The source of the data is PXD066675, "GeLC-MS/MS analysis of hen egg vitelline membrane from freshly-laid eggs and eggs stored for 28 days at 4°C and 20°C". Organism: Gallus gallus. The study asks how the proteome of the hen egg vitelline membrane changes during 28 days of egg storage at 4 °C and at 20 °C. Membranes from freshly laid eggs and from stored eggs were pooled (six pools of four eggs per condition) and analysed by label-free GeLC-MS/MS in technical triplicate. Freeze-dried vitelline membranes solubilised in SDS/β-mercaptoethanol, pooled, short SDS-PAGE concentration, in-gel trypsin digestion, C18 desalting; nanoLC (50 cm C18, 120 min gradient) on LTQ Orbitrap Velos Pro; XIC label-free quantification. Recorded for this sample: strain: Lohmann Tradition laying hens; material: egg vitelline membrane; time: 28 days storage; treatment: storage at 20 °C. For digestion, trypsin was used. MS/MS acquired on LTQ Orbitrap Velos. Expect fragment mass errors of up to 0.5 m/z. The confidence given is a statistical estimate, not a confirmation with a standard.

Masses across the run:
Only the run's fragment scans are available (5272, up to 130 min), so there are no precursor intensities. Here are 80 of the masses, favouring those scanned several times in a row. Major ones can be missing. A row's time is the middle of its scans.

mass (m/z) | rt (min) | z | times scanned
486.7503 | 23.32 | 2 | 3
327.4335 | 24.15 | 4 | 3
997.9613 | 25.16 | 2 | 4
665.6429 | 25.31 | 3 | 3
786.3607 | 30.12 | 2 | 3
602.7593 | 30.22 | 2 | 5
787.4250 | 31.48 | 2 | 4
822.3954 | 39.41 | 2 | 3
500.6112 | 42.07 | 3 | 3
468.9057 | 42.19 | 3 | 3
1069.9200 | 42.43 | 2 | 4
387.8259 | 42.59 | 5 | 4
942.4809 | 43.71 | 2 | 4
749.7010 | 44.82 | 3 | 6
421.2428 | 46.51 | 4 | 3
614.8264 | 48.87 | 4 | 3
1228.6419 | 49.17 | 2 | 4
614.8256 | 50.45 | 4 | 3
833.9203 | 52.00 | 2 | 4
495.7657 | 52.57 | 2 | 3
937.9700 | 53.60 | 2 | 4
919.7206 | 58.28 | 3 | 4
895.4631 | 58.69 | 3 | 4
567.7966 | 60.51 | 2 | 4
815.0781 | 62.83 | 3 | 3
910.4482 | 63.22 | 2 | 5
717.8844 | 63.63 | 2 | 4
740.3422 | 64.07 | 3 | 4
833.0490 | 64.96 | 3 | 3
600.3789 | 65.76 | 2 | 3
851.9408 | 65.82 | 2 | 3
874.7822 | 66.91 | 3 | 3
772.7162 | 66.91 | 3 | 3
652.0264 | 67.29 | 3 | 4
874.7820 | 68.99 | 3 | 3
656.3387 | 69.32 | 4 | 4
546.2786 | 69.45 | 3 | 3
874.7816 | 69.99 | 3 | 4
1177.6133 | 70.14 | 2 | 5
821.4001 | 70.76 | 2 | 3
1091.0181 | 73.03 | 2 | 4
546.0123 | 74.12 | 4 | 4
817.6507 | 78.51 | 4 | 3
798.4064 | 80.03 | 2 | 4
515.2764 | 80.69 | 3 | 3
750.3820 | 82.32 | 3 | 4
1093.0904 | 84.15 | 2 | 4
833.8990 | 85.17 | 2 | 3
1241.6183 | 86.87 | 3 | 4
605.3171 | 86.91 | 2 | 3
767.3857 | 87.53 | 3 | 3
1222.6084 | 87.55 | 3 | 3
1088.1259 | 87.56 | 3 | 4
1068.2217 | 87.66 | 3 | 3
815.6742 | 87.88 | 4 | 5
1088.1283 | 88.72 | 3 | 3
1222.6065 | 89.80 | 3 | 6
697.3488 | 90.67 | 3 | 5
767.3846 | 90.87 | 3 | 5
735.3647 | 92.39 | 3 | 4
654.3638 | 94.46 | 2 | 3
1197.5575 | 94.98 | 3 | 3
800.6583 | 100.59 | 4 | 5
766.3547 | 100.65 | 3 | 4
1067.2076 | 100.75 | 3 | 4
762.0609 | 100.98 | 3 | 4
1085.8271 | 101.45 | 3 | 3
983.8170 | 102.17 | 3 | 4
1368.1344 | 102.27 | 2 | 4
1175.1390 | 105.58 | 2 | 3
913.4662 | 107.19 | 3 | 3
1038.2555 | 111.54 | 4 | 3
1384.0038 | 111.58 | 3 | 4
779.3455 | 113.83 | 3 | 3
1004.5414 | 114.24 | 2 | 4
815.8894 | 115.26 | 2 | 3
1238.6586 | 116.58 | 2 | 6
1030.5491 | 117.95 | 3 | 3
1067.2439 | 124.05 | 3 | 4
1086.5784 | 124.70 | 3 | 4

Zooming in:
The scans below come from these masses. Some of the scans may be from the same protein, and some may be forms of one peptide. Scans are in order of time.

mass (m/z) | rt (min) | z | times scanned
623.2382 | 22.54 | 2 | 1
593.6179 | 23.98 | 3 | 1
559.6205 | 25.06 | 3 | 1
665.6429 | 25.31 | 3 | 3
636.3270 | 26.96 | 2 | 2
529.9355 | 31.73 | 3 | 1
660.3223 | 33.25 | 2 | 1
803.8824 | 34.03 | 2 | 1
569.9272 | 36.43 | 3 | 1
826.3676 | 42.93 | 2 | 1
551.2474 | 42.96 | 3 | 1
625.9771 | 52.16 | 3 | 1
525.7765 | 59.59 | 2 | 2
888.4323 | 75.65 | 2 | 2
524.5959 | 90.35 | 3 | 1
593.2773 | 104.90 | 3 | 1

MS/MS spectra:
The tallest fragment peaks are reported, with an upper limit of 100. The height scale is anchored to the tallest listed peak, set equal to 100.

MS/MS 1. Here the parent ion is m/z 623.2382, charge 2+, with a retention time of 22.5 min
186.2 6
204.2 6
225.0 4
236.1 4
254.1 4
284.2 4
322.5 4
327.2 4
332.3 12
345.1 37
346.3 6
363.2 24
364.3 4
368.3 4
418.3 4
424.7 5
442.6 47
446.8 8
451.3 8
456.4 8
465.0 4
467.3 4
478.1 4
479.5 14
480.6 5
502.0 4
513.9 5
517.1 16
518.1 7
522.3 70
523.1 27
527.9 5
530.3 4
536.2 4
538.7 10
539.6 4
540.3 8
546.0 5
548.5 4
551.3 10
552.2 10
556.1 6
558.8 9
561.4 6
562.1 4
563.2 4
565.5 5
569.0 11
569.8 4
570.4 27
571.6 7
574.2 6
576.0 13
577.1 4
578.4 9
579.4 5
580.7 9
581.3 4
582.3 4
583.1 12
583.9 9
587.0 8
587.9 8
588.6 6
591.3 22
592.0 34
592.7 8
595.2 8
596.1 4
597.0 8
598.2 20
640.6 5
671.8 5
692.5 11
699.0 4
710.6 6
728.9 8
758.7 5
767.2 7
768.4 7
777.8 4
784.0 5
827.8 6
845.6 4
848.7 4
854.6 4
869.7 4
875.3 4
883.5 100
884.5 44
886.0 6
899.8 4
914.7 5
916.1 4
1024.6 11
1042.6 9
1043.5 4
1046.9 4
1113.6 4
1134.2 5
Interpreted peaks:
* 204.2 = y2
* 332.3 = y3
* 479.5 = y4
* 883.5 = y7
* 442.6 = y7++
* 522.3 = y8++
* 363.2 = b3
* 345.1 = b3-H2O
* 364.3 = b3 13C
* 480.6 = y4 13C
* 884.5 = y7 13C
Candidate: DSC[Carbamidomethyl]PC[Carbamidomethyl]M[Oxidation]FQGK
Estimated confidence: firm
Source protein: Mucin-5B (MUC5B, Q98UI9)

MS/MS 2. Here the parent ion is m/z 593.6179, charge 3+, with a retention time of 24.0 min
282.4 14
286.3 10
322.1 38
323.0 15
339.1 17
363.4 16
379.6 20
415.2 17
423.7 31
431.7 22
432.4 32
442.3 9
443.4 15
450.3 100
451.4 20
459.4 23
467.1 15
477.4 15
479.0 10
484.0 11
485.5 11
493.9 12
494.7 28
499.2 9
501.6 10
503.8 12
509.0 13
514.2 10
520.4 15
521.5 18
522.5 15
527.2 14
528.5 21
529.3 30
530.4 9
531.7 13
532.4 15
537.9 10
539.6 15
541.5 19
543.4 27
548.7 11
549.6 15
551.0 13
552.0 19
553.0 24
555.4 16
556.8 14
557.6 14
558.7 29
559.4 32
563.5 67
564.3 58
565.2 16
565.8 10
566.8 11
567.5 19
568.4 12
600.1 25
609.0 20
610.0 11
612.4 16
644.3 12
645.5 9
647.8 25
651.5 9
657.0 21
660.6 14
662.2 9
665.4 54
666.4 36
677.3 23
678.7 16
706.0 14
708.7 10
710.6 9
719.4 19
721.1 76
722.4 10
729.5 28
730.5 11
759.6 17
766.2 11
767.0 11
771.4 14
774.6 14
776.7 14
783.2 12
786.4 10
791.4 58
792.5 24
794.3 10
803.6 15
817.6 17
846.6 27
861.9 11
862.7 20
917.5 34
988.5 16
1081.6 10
Interpreted peaks:
* 322.1 = y2
* 450.3 = y3
* 563.5 = y4
* 677.3 = y5
* 791.4 = y6
* 862.7 = y7
* 423.7 = b9++
* 917.5 = b10
* 459.4 = b10++
* 988.5 = b11
* 552.0 = b12++
* 609.0 = b13++
* 665.4 = b14++
* 729.5 = b15++
* 451.4 = y3 13C
* 792.5 = y6 13C
Candidate: KSQGGGDDTAANNIQFR
Estimated confidence: good
Source protein: Vitelline membrane outer layer protein 1 (VMO1, P41366)

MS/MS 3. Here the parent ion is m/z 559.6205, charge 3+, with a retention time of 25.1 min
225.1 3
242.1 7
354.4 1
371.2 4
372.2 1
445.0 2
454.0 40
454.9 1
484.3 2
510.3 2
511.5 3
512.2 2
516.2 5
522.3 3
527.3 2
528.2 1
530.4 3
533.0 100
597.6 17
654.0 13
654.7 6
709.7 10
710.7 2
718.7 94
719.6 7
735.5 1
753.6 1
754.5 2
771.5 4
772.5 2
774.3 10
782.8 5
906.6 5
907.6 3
Interpreted peaks:
* 906.6 = y8
* 454.0 = y8++
* 511.5 = y9++
* 597.6 = y11++
* 654.0 = y12++
* 718.7 = y13++
* 782.8 = y14++
* 242.1 = b2
* 371.2 = b3
* 484.3 = b4
* 771.5 = b7
* 774.3 = y14-NH3++
* 225.1 = b2-NH3
* 709.7 = y13-H2O++ or y13-NH3++
* 372.2 = b3 13C
* 772.5 = b7 13C
* 907.6 = y8 13C
Candidate: IQEIATDPGAEKNYK
Estimated confidence: good
Source protein: Mucin-5B (MUC5B, Q98UI9)

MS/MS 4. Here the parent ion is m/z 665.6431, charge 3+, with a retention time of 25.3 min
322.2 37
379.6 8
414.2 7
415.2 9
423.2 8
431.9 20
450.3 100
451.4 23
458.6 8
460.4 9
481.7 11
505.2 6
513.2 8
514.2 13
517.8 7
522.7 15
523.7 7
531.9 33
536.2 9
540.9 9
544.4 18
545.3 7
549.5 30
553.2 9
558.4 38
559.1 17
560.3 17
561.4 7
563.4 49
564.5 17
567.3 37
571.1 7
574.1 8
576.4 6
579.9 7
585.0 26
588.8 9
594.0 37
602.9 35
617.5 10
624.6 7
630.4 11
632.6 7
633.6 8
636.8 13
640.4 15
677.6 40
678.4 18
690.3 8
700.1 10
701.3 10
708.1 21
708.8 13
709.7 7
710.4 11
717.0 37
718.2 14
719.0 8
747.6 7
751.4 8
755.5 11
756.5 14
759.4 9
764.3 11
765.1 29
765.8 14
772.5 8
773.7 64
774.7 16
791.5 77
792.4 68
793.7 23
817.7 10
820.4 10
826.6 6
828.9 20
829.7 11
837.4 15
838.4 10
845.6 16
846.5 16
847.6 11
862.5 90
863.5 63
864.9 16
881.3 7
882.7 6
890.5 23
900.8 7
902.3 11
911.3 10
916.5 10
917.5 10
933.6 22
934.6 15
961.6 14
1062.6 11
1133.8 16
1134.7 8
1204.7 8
Relative to scan 2, this peptide measures about 216.08 Da heavier. Recurring here: that scan's y2, y3, y4, y6 and y7. Shifted by that mass, divided by the ion's charge: that scan's b9++ to 531.9 (b11++ here), b10++ to 567.3 (b12++ here), b13++ to 717.0 (b15++ here), b14++ to 773.7 (b16++ here), b15++ to 837.4 (b17++ here).
Interpreted peaks:
* 322.2 = y2
* 450.3 = y3
* 563.4 = y4
* 791.5 = y6
* 862.5 = y7
* 431.9 = y7++
* 933.6 = y8
* 517.8 = y9++
* 846.5 = b9
* 531.9 = b11++
* 567.3 = b12++
* 602.9 = b13++
* 717.0 = b15++
* 773.7 = b16++
* 837.4 = b17++
* 916.5 = y8-NH3
* 414.2 = b4-H2O
* 558.4 = b12-H2O++
* 594.0 = y17+++ or b13-H2O++
* 451.4 = y3 13C
* 564.5 = y4 13C
* 847.6 = b9 13C
* 863.5 = y7 13C
* 934.6 = y8 13C
Candidate: SEKSQGGGDDTAANNIQFR
Estimated confidence: firm
Source protein: Vitelline membrane outer layer protein 1 (VMO1, P41366)

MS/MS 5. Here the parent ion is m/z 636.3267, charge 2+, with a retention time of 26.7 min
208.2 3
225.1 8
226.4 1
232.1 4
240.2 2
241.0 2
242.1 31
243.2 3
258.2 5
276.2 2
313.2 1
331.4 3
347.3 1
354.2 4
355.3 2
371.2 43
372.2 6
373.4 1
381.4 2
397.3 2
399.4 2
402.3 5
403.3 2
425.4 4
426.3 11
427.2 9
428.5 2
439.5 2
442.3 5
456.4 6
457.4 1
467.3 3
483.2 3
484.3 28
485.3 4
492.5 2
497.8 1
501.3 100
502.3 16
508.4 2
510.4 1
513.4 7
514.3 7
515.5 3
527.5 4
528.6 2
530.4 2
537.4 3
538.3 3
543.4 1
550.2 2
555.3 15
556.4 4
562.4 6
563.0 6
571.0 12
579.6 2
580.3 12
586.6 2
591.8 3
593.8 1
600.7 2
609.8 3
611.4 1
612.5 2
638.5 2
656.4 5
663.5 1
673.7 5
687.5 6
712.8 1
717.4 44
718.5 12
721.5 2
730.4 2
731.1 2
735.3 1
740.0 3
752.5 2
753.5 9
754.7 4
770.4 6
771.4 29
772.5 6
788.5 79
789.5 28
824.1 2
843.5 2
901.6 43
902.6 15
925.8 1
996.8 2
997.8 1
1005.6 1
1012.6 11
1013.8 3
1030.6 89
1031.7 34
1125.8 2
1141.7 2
Against scan 3, this peptide measures about 405.20 Da lighter. The peaks in common include scan 3's b2, b3, b4 and b7. Shifted by that mass: scan 3's y8 to 501.3 (y5 here).
Interpreted peaks:
* 501.3 = y5
* 717.4 = y7
* 788.5 = y8
* 901.6 = y9
* 1030.6 = y10
* 242.1 = b2
* 371.2 = b3
* 484.3 = b4
* 555.3 = b5
* 656.4 = b6
* 771.4 = b7
* 258.2 = y2-H2O
* 770.4 = y8-H2O
* 1012.6 = y10-H2O
* 1141.7 = y11-NH3
* 571.0 = y11-H2O++
* 225.1 = b2-NH3
* 354.2 = b3-NH3
* 467.3 = b4-NH3
* 537.4 = b5-H2O
* 538.3 = b5-NH3
* 753.5 = b7-H2O
* 456.4 = a4
* 372.2 = b3 13C
* 485.3 = b4 13C
* 502.3 = y5 13C
* 556.4 = b5 13C
* 718.5 = y7 13C
* 754.7 = b7-H2O 13C
* 772.5 = b7 13C
* 789.5 = y8 13C
* 902.6 = y9 13C
* 1013.8 = y10-H2O 13C
* 1031.7 = y10 13C
Candidate: IQEIATDPGAEK
Estimated confidence: firm
Source protein: Mucin-5B (MUC5B, Q98UI9)

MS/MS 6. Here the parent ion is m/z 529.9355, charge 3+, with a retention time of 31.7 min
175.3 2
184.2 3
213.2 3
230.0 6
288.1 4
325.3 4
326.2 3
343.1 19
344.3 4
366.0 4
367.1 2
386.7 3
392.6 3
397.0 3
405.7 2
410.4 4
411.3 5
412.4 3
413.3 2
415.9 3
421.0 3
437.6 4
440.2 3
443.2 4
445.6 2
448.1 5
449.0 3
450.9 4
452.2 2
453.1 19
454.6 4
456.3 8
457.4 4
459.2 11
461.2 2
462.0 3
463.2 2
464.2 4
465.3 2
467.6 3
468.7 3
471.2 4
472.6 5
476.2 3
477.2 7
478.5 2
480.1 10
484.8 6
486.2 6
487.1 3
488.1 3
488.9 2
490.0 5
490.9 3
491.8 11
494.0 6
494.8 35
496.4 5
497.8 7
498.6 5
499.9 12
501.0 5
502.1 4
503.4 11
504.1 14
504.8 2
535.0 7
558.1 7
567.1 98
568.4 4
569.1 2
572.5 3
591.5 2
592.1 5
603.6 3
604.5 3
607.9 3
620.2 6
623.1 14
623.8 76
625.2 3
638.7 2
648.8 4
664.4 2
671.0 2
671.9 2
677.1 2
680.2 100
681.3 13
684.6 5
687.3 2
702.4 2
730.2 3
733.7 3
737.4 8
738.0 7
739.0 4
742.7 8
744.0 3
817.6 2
Interpreted peaks:
* 567.1 = y9++
* 623.8 = y10++
* 680.2 = y11++
* 491.8 = y12+++
* 230.0 = b2
* 343.1 = b3
* 456.3 = b4
* 453.1 = y7++ or b8++
Candidate: NDLILDGYKM[Oxidation]HPR
Estimated confidence: good
Source protein: Mucin-5B (MUC5B, Q98UI9)

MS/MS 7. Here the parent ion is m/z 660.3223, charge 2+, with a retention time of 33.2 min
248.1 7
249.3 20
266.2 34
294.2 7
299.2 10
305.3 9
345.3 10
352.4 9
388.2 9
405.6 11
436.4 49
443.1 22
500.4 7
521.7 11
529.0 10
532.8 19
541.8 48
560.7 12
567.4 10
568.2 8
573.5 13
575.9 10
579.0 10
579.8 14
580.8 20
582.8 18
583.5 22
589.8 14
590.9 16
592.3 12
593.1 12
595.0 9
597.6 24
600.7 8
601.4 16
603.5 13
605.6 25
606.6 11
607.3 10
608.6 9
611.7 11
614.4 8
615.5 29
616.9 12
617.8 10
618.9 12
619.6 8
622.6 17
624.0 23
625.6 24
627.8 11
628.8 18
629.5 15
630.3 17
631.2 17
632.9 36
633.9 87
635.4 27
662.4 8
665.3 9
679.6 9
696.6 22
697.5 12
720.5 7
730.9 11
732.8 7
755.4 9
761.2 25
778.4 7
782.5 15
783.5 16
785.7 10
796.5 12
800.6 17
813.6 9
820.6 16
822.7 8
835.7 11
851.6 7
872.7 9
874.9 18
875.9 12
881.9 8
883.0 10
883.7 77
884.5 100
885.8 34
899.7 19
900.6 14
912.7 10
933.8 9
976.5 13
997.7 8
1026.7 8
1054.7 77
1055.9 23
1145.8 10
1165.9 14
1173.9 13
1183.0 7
Interpreted peaks:
* 294.2 = y2
* 884.5 = y7
* 997.7 = y8
* 1054.7 = y9
* 266.2 = b2
* 436.4 = b4
* 662.4 = b6
* 1026.7 = b9
* 248.1 = b2-H2O
* 249.3 = b2-NH3
* 305.3 = b3-H2O
* 1055.9 = y9 13C
Candidate: HQGLPESYNFK
Estimated confidence: firm
Source protein: Phospholipase B-like (PLBD1, A0A8V0Y3T8)

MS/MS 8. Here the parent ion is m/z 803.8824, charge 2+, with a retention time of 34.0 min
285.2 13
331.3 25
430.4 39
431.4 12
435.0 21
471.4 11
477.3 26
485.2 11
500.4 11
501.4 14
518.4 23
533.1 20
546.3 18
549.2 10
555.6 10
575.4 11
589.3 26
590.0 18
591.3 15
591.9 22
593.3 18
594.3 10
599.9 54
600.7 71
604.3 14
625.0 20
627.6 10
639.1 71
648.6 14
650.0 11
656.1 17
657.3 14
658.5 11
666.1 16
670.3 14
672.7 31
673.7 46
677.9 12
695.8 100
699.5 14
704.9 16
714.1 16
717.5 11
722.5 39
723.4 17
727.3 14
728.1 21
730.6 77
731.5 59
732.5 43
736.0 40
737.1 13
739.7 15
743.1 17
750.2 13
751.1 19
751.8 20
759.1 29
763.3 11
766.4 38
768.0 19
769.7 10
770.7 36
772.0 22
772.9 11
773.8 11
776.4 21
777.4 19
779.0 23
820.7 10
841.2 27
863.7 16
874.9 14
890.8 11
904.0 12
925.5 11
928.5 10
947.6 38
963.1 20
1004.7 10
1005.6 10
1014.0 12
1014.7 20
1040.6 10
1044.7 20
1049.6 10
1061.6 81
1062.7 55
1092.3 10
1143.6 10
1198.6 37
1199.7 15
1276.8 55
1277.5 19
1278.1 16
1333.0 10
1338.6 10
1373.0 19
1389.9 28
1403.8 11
Interpreted peaks:
* 331.3 = y3
* 430.4 = y4
* 593.3 = y5
* 730.6 = y6
* 890.8 = y7
* 1004.7 = y8
* 1061.6 = y9
* 1198.6 = y10
* 599.9 = y10++
* 673.7 = y11++
* 546.3 = b4
* 717.5 = b6
* 1276.8 = b10
* 639.1 = b10++
* 1389.9 = b11
* 695.8 = b11++
* 699.5 = b6-H2O
* 518.4 = a4
* 575.4 = y5-H2O or a5
* 431.4 = y4 13C
* 1062.7 = y9 13C
* 1199.7 = y10 13C
Candidate: FNFHGNC[Carbamidomethyl]HYVLAK
Estimated confidence: firm
Source protein: Mucin-5B (MUC5B, Q98UI9)

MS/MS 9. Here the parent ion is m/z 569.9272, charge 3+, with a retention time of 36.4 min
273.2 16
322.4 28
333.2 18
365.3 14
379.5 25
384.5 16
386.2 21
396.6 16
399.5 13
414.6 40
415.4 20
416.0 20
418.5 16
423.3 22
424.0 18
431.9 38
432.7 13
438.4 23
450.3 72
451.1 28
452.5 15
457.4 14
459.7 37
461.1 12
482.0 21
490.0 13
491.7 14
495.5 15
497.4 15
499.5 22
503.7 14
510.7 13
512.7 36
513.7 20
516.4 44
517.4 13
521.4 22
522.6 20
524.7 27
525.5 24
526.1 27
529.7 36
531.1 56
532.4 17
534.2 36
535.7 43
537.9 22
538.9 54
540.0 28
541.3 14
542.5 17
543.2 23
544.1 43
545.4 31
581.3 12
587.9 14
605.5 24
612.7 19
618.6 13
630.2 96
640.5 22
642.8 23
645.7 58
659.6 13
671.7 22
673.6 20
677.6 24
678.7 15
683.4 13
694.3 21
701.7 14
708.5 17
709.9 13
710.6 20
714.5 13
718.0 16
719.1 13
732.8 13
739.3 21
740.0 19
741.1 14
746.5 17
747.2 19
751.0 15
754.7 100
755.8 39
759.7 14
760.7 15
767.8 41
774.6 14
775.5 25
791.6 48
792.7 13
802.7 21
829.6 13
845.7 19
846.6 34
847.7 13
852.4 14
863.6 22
Interpreted peaks:
* 322.4 = y2
* 450.3 = y3
* 677.6 = y5
* 791.6 = y6
* 747.2 = y14++
* 273.2 = b3
* 775.5 = b8
* 846.6 = b9
* 424.0 = b9++
* 459.7 = b10++
* 516.4 = b11++
* 630.2 = b13++
* 451.1 = y3 13C
* 792.7 = y6 13C
* 847.7 = b9 13C
Candidate: SQGGGD[Carbamidomethyl]DTAANNIQFR
Estimated confidence: speculative
Other candidates: SQGGGDD[Carbamidomethyl]TAANNIQFR (speculative)
Source protein: Vitelline membrane outer layer protein 1 (VMO1, P41366), if the peptide is right

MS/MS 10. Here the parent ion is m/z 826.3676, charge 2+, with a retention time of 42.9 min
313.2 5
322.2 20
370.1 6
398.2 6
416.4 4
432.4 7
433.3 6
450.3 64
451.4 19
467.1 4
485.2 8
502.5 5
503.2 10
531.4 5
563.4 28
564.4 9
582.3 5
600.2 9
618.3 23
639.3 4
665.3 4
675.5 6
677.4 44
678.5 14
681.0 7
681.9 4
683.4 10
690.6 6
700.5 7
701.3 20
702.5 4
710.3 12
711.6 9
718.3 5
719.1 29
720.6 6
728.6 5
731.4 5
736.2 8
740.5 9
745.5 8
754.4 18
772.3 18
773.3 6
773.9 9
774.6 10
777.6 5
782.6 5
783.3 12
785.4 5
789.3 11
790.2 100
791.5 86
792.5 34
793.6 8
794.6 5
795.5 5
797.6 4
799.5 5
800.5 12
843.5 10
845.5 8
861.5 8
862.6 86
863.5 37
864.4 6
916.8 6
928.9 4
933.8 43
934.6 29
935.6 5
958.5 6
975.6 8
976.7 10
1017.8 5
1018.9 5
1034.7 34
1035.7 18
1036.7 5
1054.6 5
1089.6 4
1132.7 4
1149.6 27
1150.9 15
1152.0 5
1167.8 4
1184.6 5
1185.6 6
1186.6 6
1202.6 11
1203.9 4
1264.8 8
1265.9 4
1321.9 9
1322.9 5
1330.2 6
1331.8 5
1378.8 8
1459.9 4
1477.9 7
Relative to scan 2, the neutral mass is about 127.11 Da lighter. Recurring here: scan 2's y2, y3, y4, y5, y6 and y7. Shifted by that mass: that scan's b10 to 790.2 (b9 here), b11 to 861.5 (b10 here).
Interpreted peaks:
* 322.2 = y2
* 450.3 = y3
* 563.4 = y4
* 677.4 = y5
* 791.5 = y6
* 862.6 = y7
* 933.8 = y8
* 1034.7 = y9
* 1149.6 = y10
* 1264.8 = y11
* 1321.9 = y12
* 1378.8 = y13
* 503.2 = b6
* 618.3 = b7
* 790.2 = b9
* 861.5 = b10
* 975.6 = b11
* 1089.6 = b12
* 1202.6 = b13
* 1477.9 = b15
* 432.4 = y3-H2O
* 845.5 = y7-NH3
* 313.2 = b4-H2O
* 370.1 = b5-H2O
* 485.2 = b6-H2O
* 600.2 = b7-H2O
* 701.3 = b8-H2O
* 772.3 = b9-H2O
* 958.5 = b11-NH3
* 1184.6 = b13-H2O
* 1185.6 = b13-NH3
* 451.4 = y3 13C
* 564.4 = y4 13C
* 678.5 = y5 13C
* 702.5 = b8-H2O 13C
* 792.5 = y6 13C
* 863.5 = y7 13C
* 934.6 = y8 13C
* 1035.7 = y9 13C
* 1265.9 = y11 13C
* 1322.9 = y12 13C
Candidate: SQ[Deamidated]GGGDDTAANNIQFR
Estimated confidence: firm
Source protein: Vitelline membrane outer layer protein 1 (VMO1, P41366)

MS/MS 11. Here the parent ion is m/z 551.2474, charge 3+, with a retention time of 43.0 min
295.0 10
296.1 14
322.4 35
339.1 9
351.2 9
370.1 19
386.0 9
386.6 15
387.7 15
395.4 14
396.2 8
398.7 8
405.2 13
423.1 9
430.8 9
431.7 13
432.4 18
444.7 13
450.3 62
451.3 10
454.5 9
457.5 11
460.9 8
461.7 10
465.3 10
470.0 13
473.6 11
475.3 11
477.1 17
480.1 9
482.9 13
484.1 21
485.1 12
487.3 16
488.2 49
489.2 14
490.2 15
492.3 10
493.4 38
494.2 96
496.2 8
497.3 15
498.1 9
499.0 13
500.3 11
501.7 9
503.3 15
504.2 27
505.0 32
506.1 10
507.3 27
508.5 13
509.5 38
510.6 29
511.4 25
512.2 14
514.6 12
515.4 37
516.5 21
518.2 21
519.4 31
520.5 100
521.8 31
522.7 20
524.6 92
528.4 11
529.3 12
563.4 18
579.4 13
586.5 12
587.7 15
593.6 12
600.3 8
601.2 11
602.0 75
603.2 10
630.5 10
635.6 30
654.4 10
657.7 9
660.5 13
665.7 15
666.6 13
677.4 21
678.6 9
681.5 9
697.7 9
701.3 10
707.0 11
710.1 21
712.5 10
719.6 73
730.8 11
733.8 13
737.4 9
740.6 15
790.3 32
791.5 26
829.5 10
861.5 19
Same neutral mass as scan 10, at another charge and at about the same time. Recurring here: scan 10's b6, b9, b10, y2, y3, y4 and y5.
Interpreted peaks:
* 322.4 = y2
* 450.3 = y3
* 563.4 = y4
* 677.4 = y5
* 503.3 = b6
* 790.3 = b9
* 861.5 = b10
* 488.2 = b11++
* 602.0 = b13++
* 451.3 = y3 13C
Candidate: SQ[Deamidated]GGGDDTAANNIQFR
Estimated confidence: good
Source protein: Vitelline membrane outer layer protein 1 (VMO1, P41366)

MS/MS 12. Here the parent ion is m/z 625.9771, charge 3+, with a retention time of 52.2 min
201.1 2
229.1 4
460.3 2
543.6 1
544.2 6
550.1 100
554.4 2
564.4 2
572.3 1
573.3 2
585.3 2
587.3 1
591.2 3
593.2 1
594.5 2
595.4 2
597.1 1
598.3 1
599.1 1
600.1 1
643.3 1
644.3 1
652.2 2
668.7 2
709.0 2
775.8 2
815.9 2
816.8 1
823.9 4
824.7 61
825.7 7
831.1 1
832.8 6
Interpreted peaks:
* 460.3 = y4
* 573.3 = y5
* 824.7 = y15++
* 550.1 = y15+++
* 229.1 = b2
* 652.2 = b12++
Candidate: VEPSQFGRDDTALN[Deamidated]GIR
Estimated confidence: good
Source protein: Vitelline membrane outer layer protein 1 (VMO1, P41366)

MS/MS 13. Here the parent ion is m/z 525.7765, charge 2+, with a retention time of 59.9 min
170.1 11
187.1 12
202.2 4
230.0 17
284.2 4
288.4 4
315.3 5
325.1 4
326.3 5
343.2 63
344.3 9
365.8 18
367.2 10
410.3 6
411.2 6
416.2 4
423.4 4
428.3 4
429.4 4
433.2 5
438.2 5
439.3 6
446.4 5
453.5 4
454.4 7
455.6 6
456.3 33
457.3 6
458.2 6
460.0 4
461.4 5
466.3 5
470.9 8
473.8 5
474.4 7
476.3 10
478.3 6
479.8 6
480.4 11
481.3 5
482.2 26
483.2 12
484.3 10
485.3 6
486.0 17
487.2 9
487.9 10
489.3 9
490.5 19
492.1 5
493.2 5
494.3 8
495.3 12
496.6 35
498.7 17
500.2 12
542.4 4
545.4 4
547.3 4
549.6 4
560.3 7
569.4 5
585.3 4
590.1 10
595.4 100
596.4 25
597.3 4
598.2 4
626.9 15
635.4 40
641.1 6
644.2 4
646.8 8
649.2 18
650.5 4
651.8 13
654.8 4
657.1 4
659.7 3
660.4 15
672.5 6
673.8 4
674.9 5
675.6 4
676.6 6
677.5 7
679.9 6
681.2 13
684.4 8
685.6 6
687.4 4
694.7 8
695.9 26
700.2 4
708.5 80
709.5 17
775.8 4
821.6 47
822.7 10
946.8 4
Against scan 6, the neutral mass is about 537.25 Da lighter. Recurring here: that scan's b2, b3 and b4.
Interpreted peaks:
* 367.2 = y3
* 482.2 = y4
* 595.4 = y5
* 708.5 = y6
* 821.6 = y7
* 230.0 = b2
* 343.2 = b3
* 456.3 = b4
* 569.4 = b5
* 684.4 = b6
* 326.3 = b3-NH3
* 438.2 = b4-H2O
* 439.3 = b4-NH3
* 202.2 = a2
* 315.3 = a3
* 457.3 = b4 13C
* 596.4 = y5 13C
* 709.5 = y6 13C
* 822.7 = y7 13C
Candidate: NDLILDGYK
Estimated confidence: firm
Source protein: Mucin-5B (MUC5B, Q98UI9)

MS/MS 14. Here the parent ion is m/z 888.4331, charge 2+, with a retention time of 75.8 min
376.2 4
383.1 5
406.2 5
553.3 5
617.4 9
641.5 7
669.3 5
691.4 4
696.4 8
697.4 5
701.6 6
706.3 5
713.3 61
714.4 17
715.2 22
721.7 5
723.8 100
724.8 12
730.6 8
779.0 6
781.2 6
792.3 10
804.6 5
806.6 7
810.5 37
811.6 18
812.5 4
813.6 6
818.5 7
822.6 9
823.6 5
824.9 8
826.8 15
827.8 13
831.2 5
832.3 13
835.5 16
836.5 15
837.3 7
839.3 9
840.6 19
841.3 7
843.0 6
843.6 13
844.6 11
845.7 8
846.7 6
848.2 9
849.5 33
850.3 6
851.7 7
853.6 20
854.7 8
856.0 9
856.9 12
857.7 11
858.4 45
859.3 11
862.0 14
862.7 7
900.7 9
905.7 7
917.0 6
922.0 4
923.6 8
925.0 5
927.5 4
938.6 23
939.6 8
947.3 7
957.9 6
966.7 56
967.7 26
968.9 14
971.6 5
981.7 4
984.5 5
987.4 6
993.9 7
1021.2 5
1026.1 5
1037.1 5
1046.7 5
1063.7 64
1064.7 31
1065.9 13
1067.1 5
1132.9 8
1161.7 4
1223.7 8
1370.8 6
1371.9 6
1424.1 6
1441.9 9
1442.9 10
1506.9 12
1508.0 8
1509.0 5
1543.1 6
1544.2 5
Interpreted peaks:
* 553.3 = y5
* 713.3 = y6
* 810.5 = y7
* 923.6 = y8
* 1506.9 = y12
* 832.3 = y13++
* 853.6 = b6
* 966.7 = b7
* 1063.7 = b8
* 1223.7 = b9
* 1370.8 = b10
* 1441.9 = b11
* 905.7 = y8-H2O
* 835.5 = b6-H2O
* 1046.7 = b8-NH3
* 714.4 = y6 13C
* 811.6 = y7 13C
* 854.7 = b6 13C
* 967.7 = b7 13C
* 1064.7 = b8 13C
* 1371.9 = b10 13C
* 1442.9 = b11 13C
* 1508.0 = y12 13C
Candidate: IRPC[Carbamidomethyl]YYLPC[Carbamidomethyl]FATSK
Estimated confidence: firm
Source protein: Metalloproteinase inhibitor 3 (TIMP3, P26652)

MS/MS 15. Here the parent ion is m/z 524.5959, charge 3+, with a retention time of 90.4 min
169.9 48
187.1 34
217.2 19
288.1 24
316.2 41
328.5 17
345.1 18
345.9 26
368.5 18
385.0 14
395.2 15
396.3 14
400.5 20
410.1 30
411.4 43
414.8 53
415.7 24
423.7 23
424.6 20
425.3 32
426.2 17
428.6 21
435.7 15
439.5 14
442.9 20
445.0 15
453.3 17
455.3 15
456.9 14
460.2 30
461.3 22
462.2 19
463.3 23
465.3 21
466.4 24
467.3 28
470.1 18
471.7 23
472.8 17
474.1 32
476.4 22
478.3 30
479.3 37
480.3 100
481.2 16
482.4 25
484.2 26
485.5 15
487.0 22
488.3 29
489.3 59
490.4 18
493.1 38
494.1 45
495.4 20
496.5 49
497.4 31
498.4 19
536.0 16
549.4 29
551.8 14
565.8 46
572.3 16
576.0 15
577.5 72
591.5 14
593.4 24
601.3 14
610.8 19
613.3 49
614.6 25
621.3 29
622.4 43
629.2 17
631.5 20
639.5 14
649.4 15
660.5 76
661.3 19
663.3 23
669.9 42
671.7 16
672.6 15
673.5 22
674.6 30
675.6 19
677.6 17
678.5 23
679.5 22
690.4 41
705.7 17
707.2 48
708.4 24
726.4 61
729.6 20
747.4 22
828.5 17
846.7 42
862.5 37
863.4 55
Interpreted peaks:
* 425.3 = y3
* 613.3 = y5
* 726.4 = y6
* 456.9 = y8++
* 593.4 = y10++
* 678.5 = y12++
* 217.2 = b2
* 316.2 = b3
* 660.5 = b6
* 747.4 = b7
* 480.3 = b9++
* 414.8 = b8-H2O++
* 661.3 = b6 13C
Candidate: SEVALC[Carbamidomethyl]SVLSTYSR
Estimated confidence: good
Source protein: Mucin-5B (MUC5B, Q98UI9)

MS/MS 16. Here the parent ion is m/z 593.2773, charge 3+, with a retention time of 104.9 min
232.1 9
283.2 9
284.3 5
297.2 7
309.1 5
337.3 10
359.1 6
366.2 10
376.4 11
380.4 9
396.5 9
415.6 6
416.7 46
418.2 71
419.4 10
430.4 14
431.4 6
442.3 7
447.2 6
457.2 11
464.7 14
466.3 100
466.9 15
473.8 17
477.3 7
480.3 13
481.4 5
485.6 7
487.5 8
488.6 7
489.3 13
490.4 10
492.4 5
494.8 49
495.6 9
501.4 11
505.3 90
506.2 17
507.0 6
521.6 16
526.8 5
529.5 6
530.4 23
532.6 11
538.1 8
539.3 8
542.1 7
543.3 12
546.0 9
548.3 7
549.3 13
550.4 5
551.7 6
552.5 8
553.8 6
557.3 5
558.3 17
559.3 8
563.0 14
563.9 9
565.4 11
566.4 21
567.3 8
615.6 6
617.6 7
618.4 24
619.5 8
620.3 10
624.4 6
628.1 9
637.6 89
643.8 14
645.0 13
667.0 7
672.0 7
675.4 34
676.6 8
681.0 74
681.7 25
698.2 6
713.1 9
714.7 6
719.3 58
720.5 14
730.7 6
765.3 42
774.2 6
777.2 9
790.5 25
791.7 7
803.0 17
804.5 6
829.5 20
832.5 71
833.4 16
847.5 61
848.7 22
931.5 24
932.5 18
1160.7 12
Interpreted peaks:
* 232.1 = y2
* 418.2 = y3
* 505.3 = y4
* 618.4 = y5
* 675.4 = y6
* 790.5 = y7
* 847.5 = y8
* 473.8 = y9++
* 530.4 = y10++
* 615.6 = y12++
* 549.3 = b4
* 620.3 = b5
* 719.3 = b6
* 832.5 = b7
* 416.7 = b7++
* 931.5 = b8
* 466.3 = b8++
* 494.8 = b9++
* 552.5 = b10++
* 1160.7 = b11
* 637.6 = b12++
* 681.0 = b13++
* 829.5 = y8-H2O
* 543.3 = b10-H2O++
* 419.4 = y3 13C
* 506.2 = y4 13C
* 550.4 = b4 13C
* 619.5 = y5 13C
* 676.6 = y6 13C
* 791.7 = y7 13C
* 833.4 = b7 13C
* 848.7 = y8 13C
* 932.5 = b8 13C
Candidate: C[Carbamidomethyl]SD[Carbamidomethyl]EAVLVGDGLSWGR
Estimated confidence: tentative
Other candidates: C[Carbamidomethyl]SDE[Carbamidomethyl]AVLVGDGLSWGR (speculative)
Source protein: Vitelline membrane outer layer protein 1 (VMO1, P41366), if the peptide is right

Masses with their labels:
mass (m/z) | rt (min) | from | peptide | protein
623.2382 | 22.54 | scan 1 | DSC[Carbamidomethyl]PC[Carbamidomethyl]M[Oxidation]FQGK | MUC5B
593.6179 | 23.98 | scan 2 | KSQGGGDDTAANNIQFR | VMO1
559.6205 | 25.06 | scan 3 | IQEIATDPGAEKNYK | MUC5B
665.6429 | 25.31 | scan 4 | SEKSQGGGDDTAANNIQFR | VMO1
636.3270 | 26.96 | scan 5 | IQEIATDPGAEK | MUC5B
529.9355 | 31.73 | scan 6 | NDLILDGYKM[Oxidation]HPR | MUC5B
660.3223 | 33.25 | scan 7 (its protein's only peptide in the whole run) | HQGLPESYNFK | PLBD1 (rests on one peptide)
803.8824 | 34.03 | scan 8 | FNFHGNC[Carbamidomethyl]HYVLAK | MUC5B
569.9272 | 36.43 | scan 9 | SQGGGD[Carbamidomethyl]DTAANNIQFR (only a guess) | VMO1, if the peptide is right
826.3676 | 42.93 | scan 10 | SQ[Deamidated]GGGDDTAANNIQFR | VMO1
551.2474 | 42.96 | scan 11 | SQ[Deamidated]GGGDDTAANNIQFR | VMO1
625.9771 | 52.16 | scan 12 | VEPSQFGRDDTALN[Deamidated]GIR | VMO1
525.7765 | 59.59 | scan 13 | NDLILDGYK | MUC5B
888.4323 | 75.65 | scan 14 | IRPC[Carbamidomethyl]YYLPC[Carbamidomethyl]FATSK | TIMP3
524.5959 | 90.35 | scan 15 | SEVALC[Carbamidomethyl]SVLSTYSR | MUC5B
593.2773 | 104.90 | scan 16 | C[Carbamidomethyl]SD[Carbamidomethyl]EAVLVGDGLSWGR (only a guess) | VMO1, if the peptide is right

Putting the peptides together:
- Scans 1, 3, 5, 6, 8, 13 and 15: 7 peptides of Mucin-5B (MUC5B, Q98UI9). These scans cover residues 175-187, 358-367, 416-428, 630-643 and 941-955 of its 2108 residues.
- Scans 2, 4, 10, 11 and 12: 4 peptides of Vitelline membrane outer layer protein 1 (VMO1, P41366). These scans cover residues 58-74 and 111-129 of its 183 residues. Scans 9 and 16 may belong here too.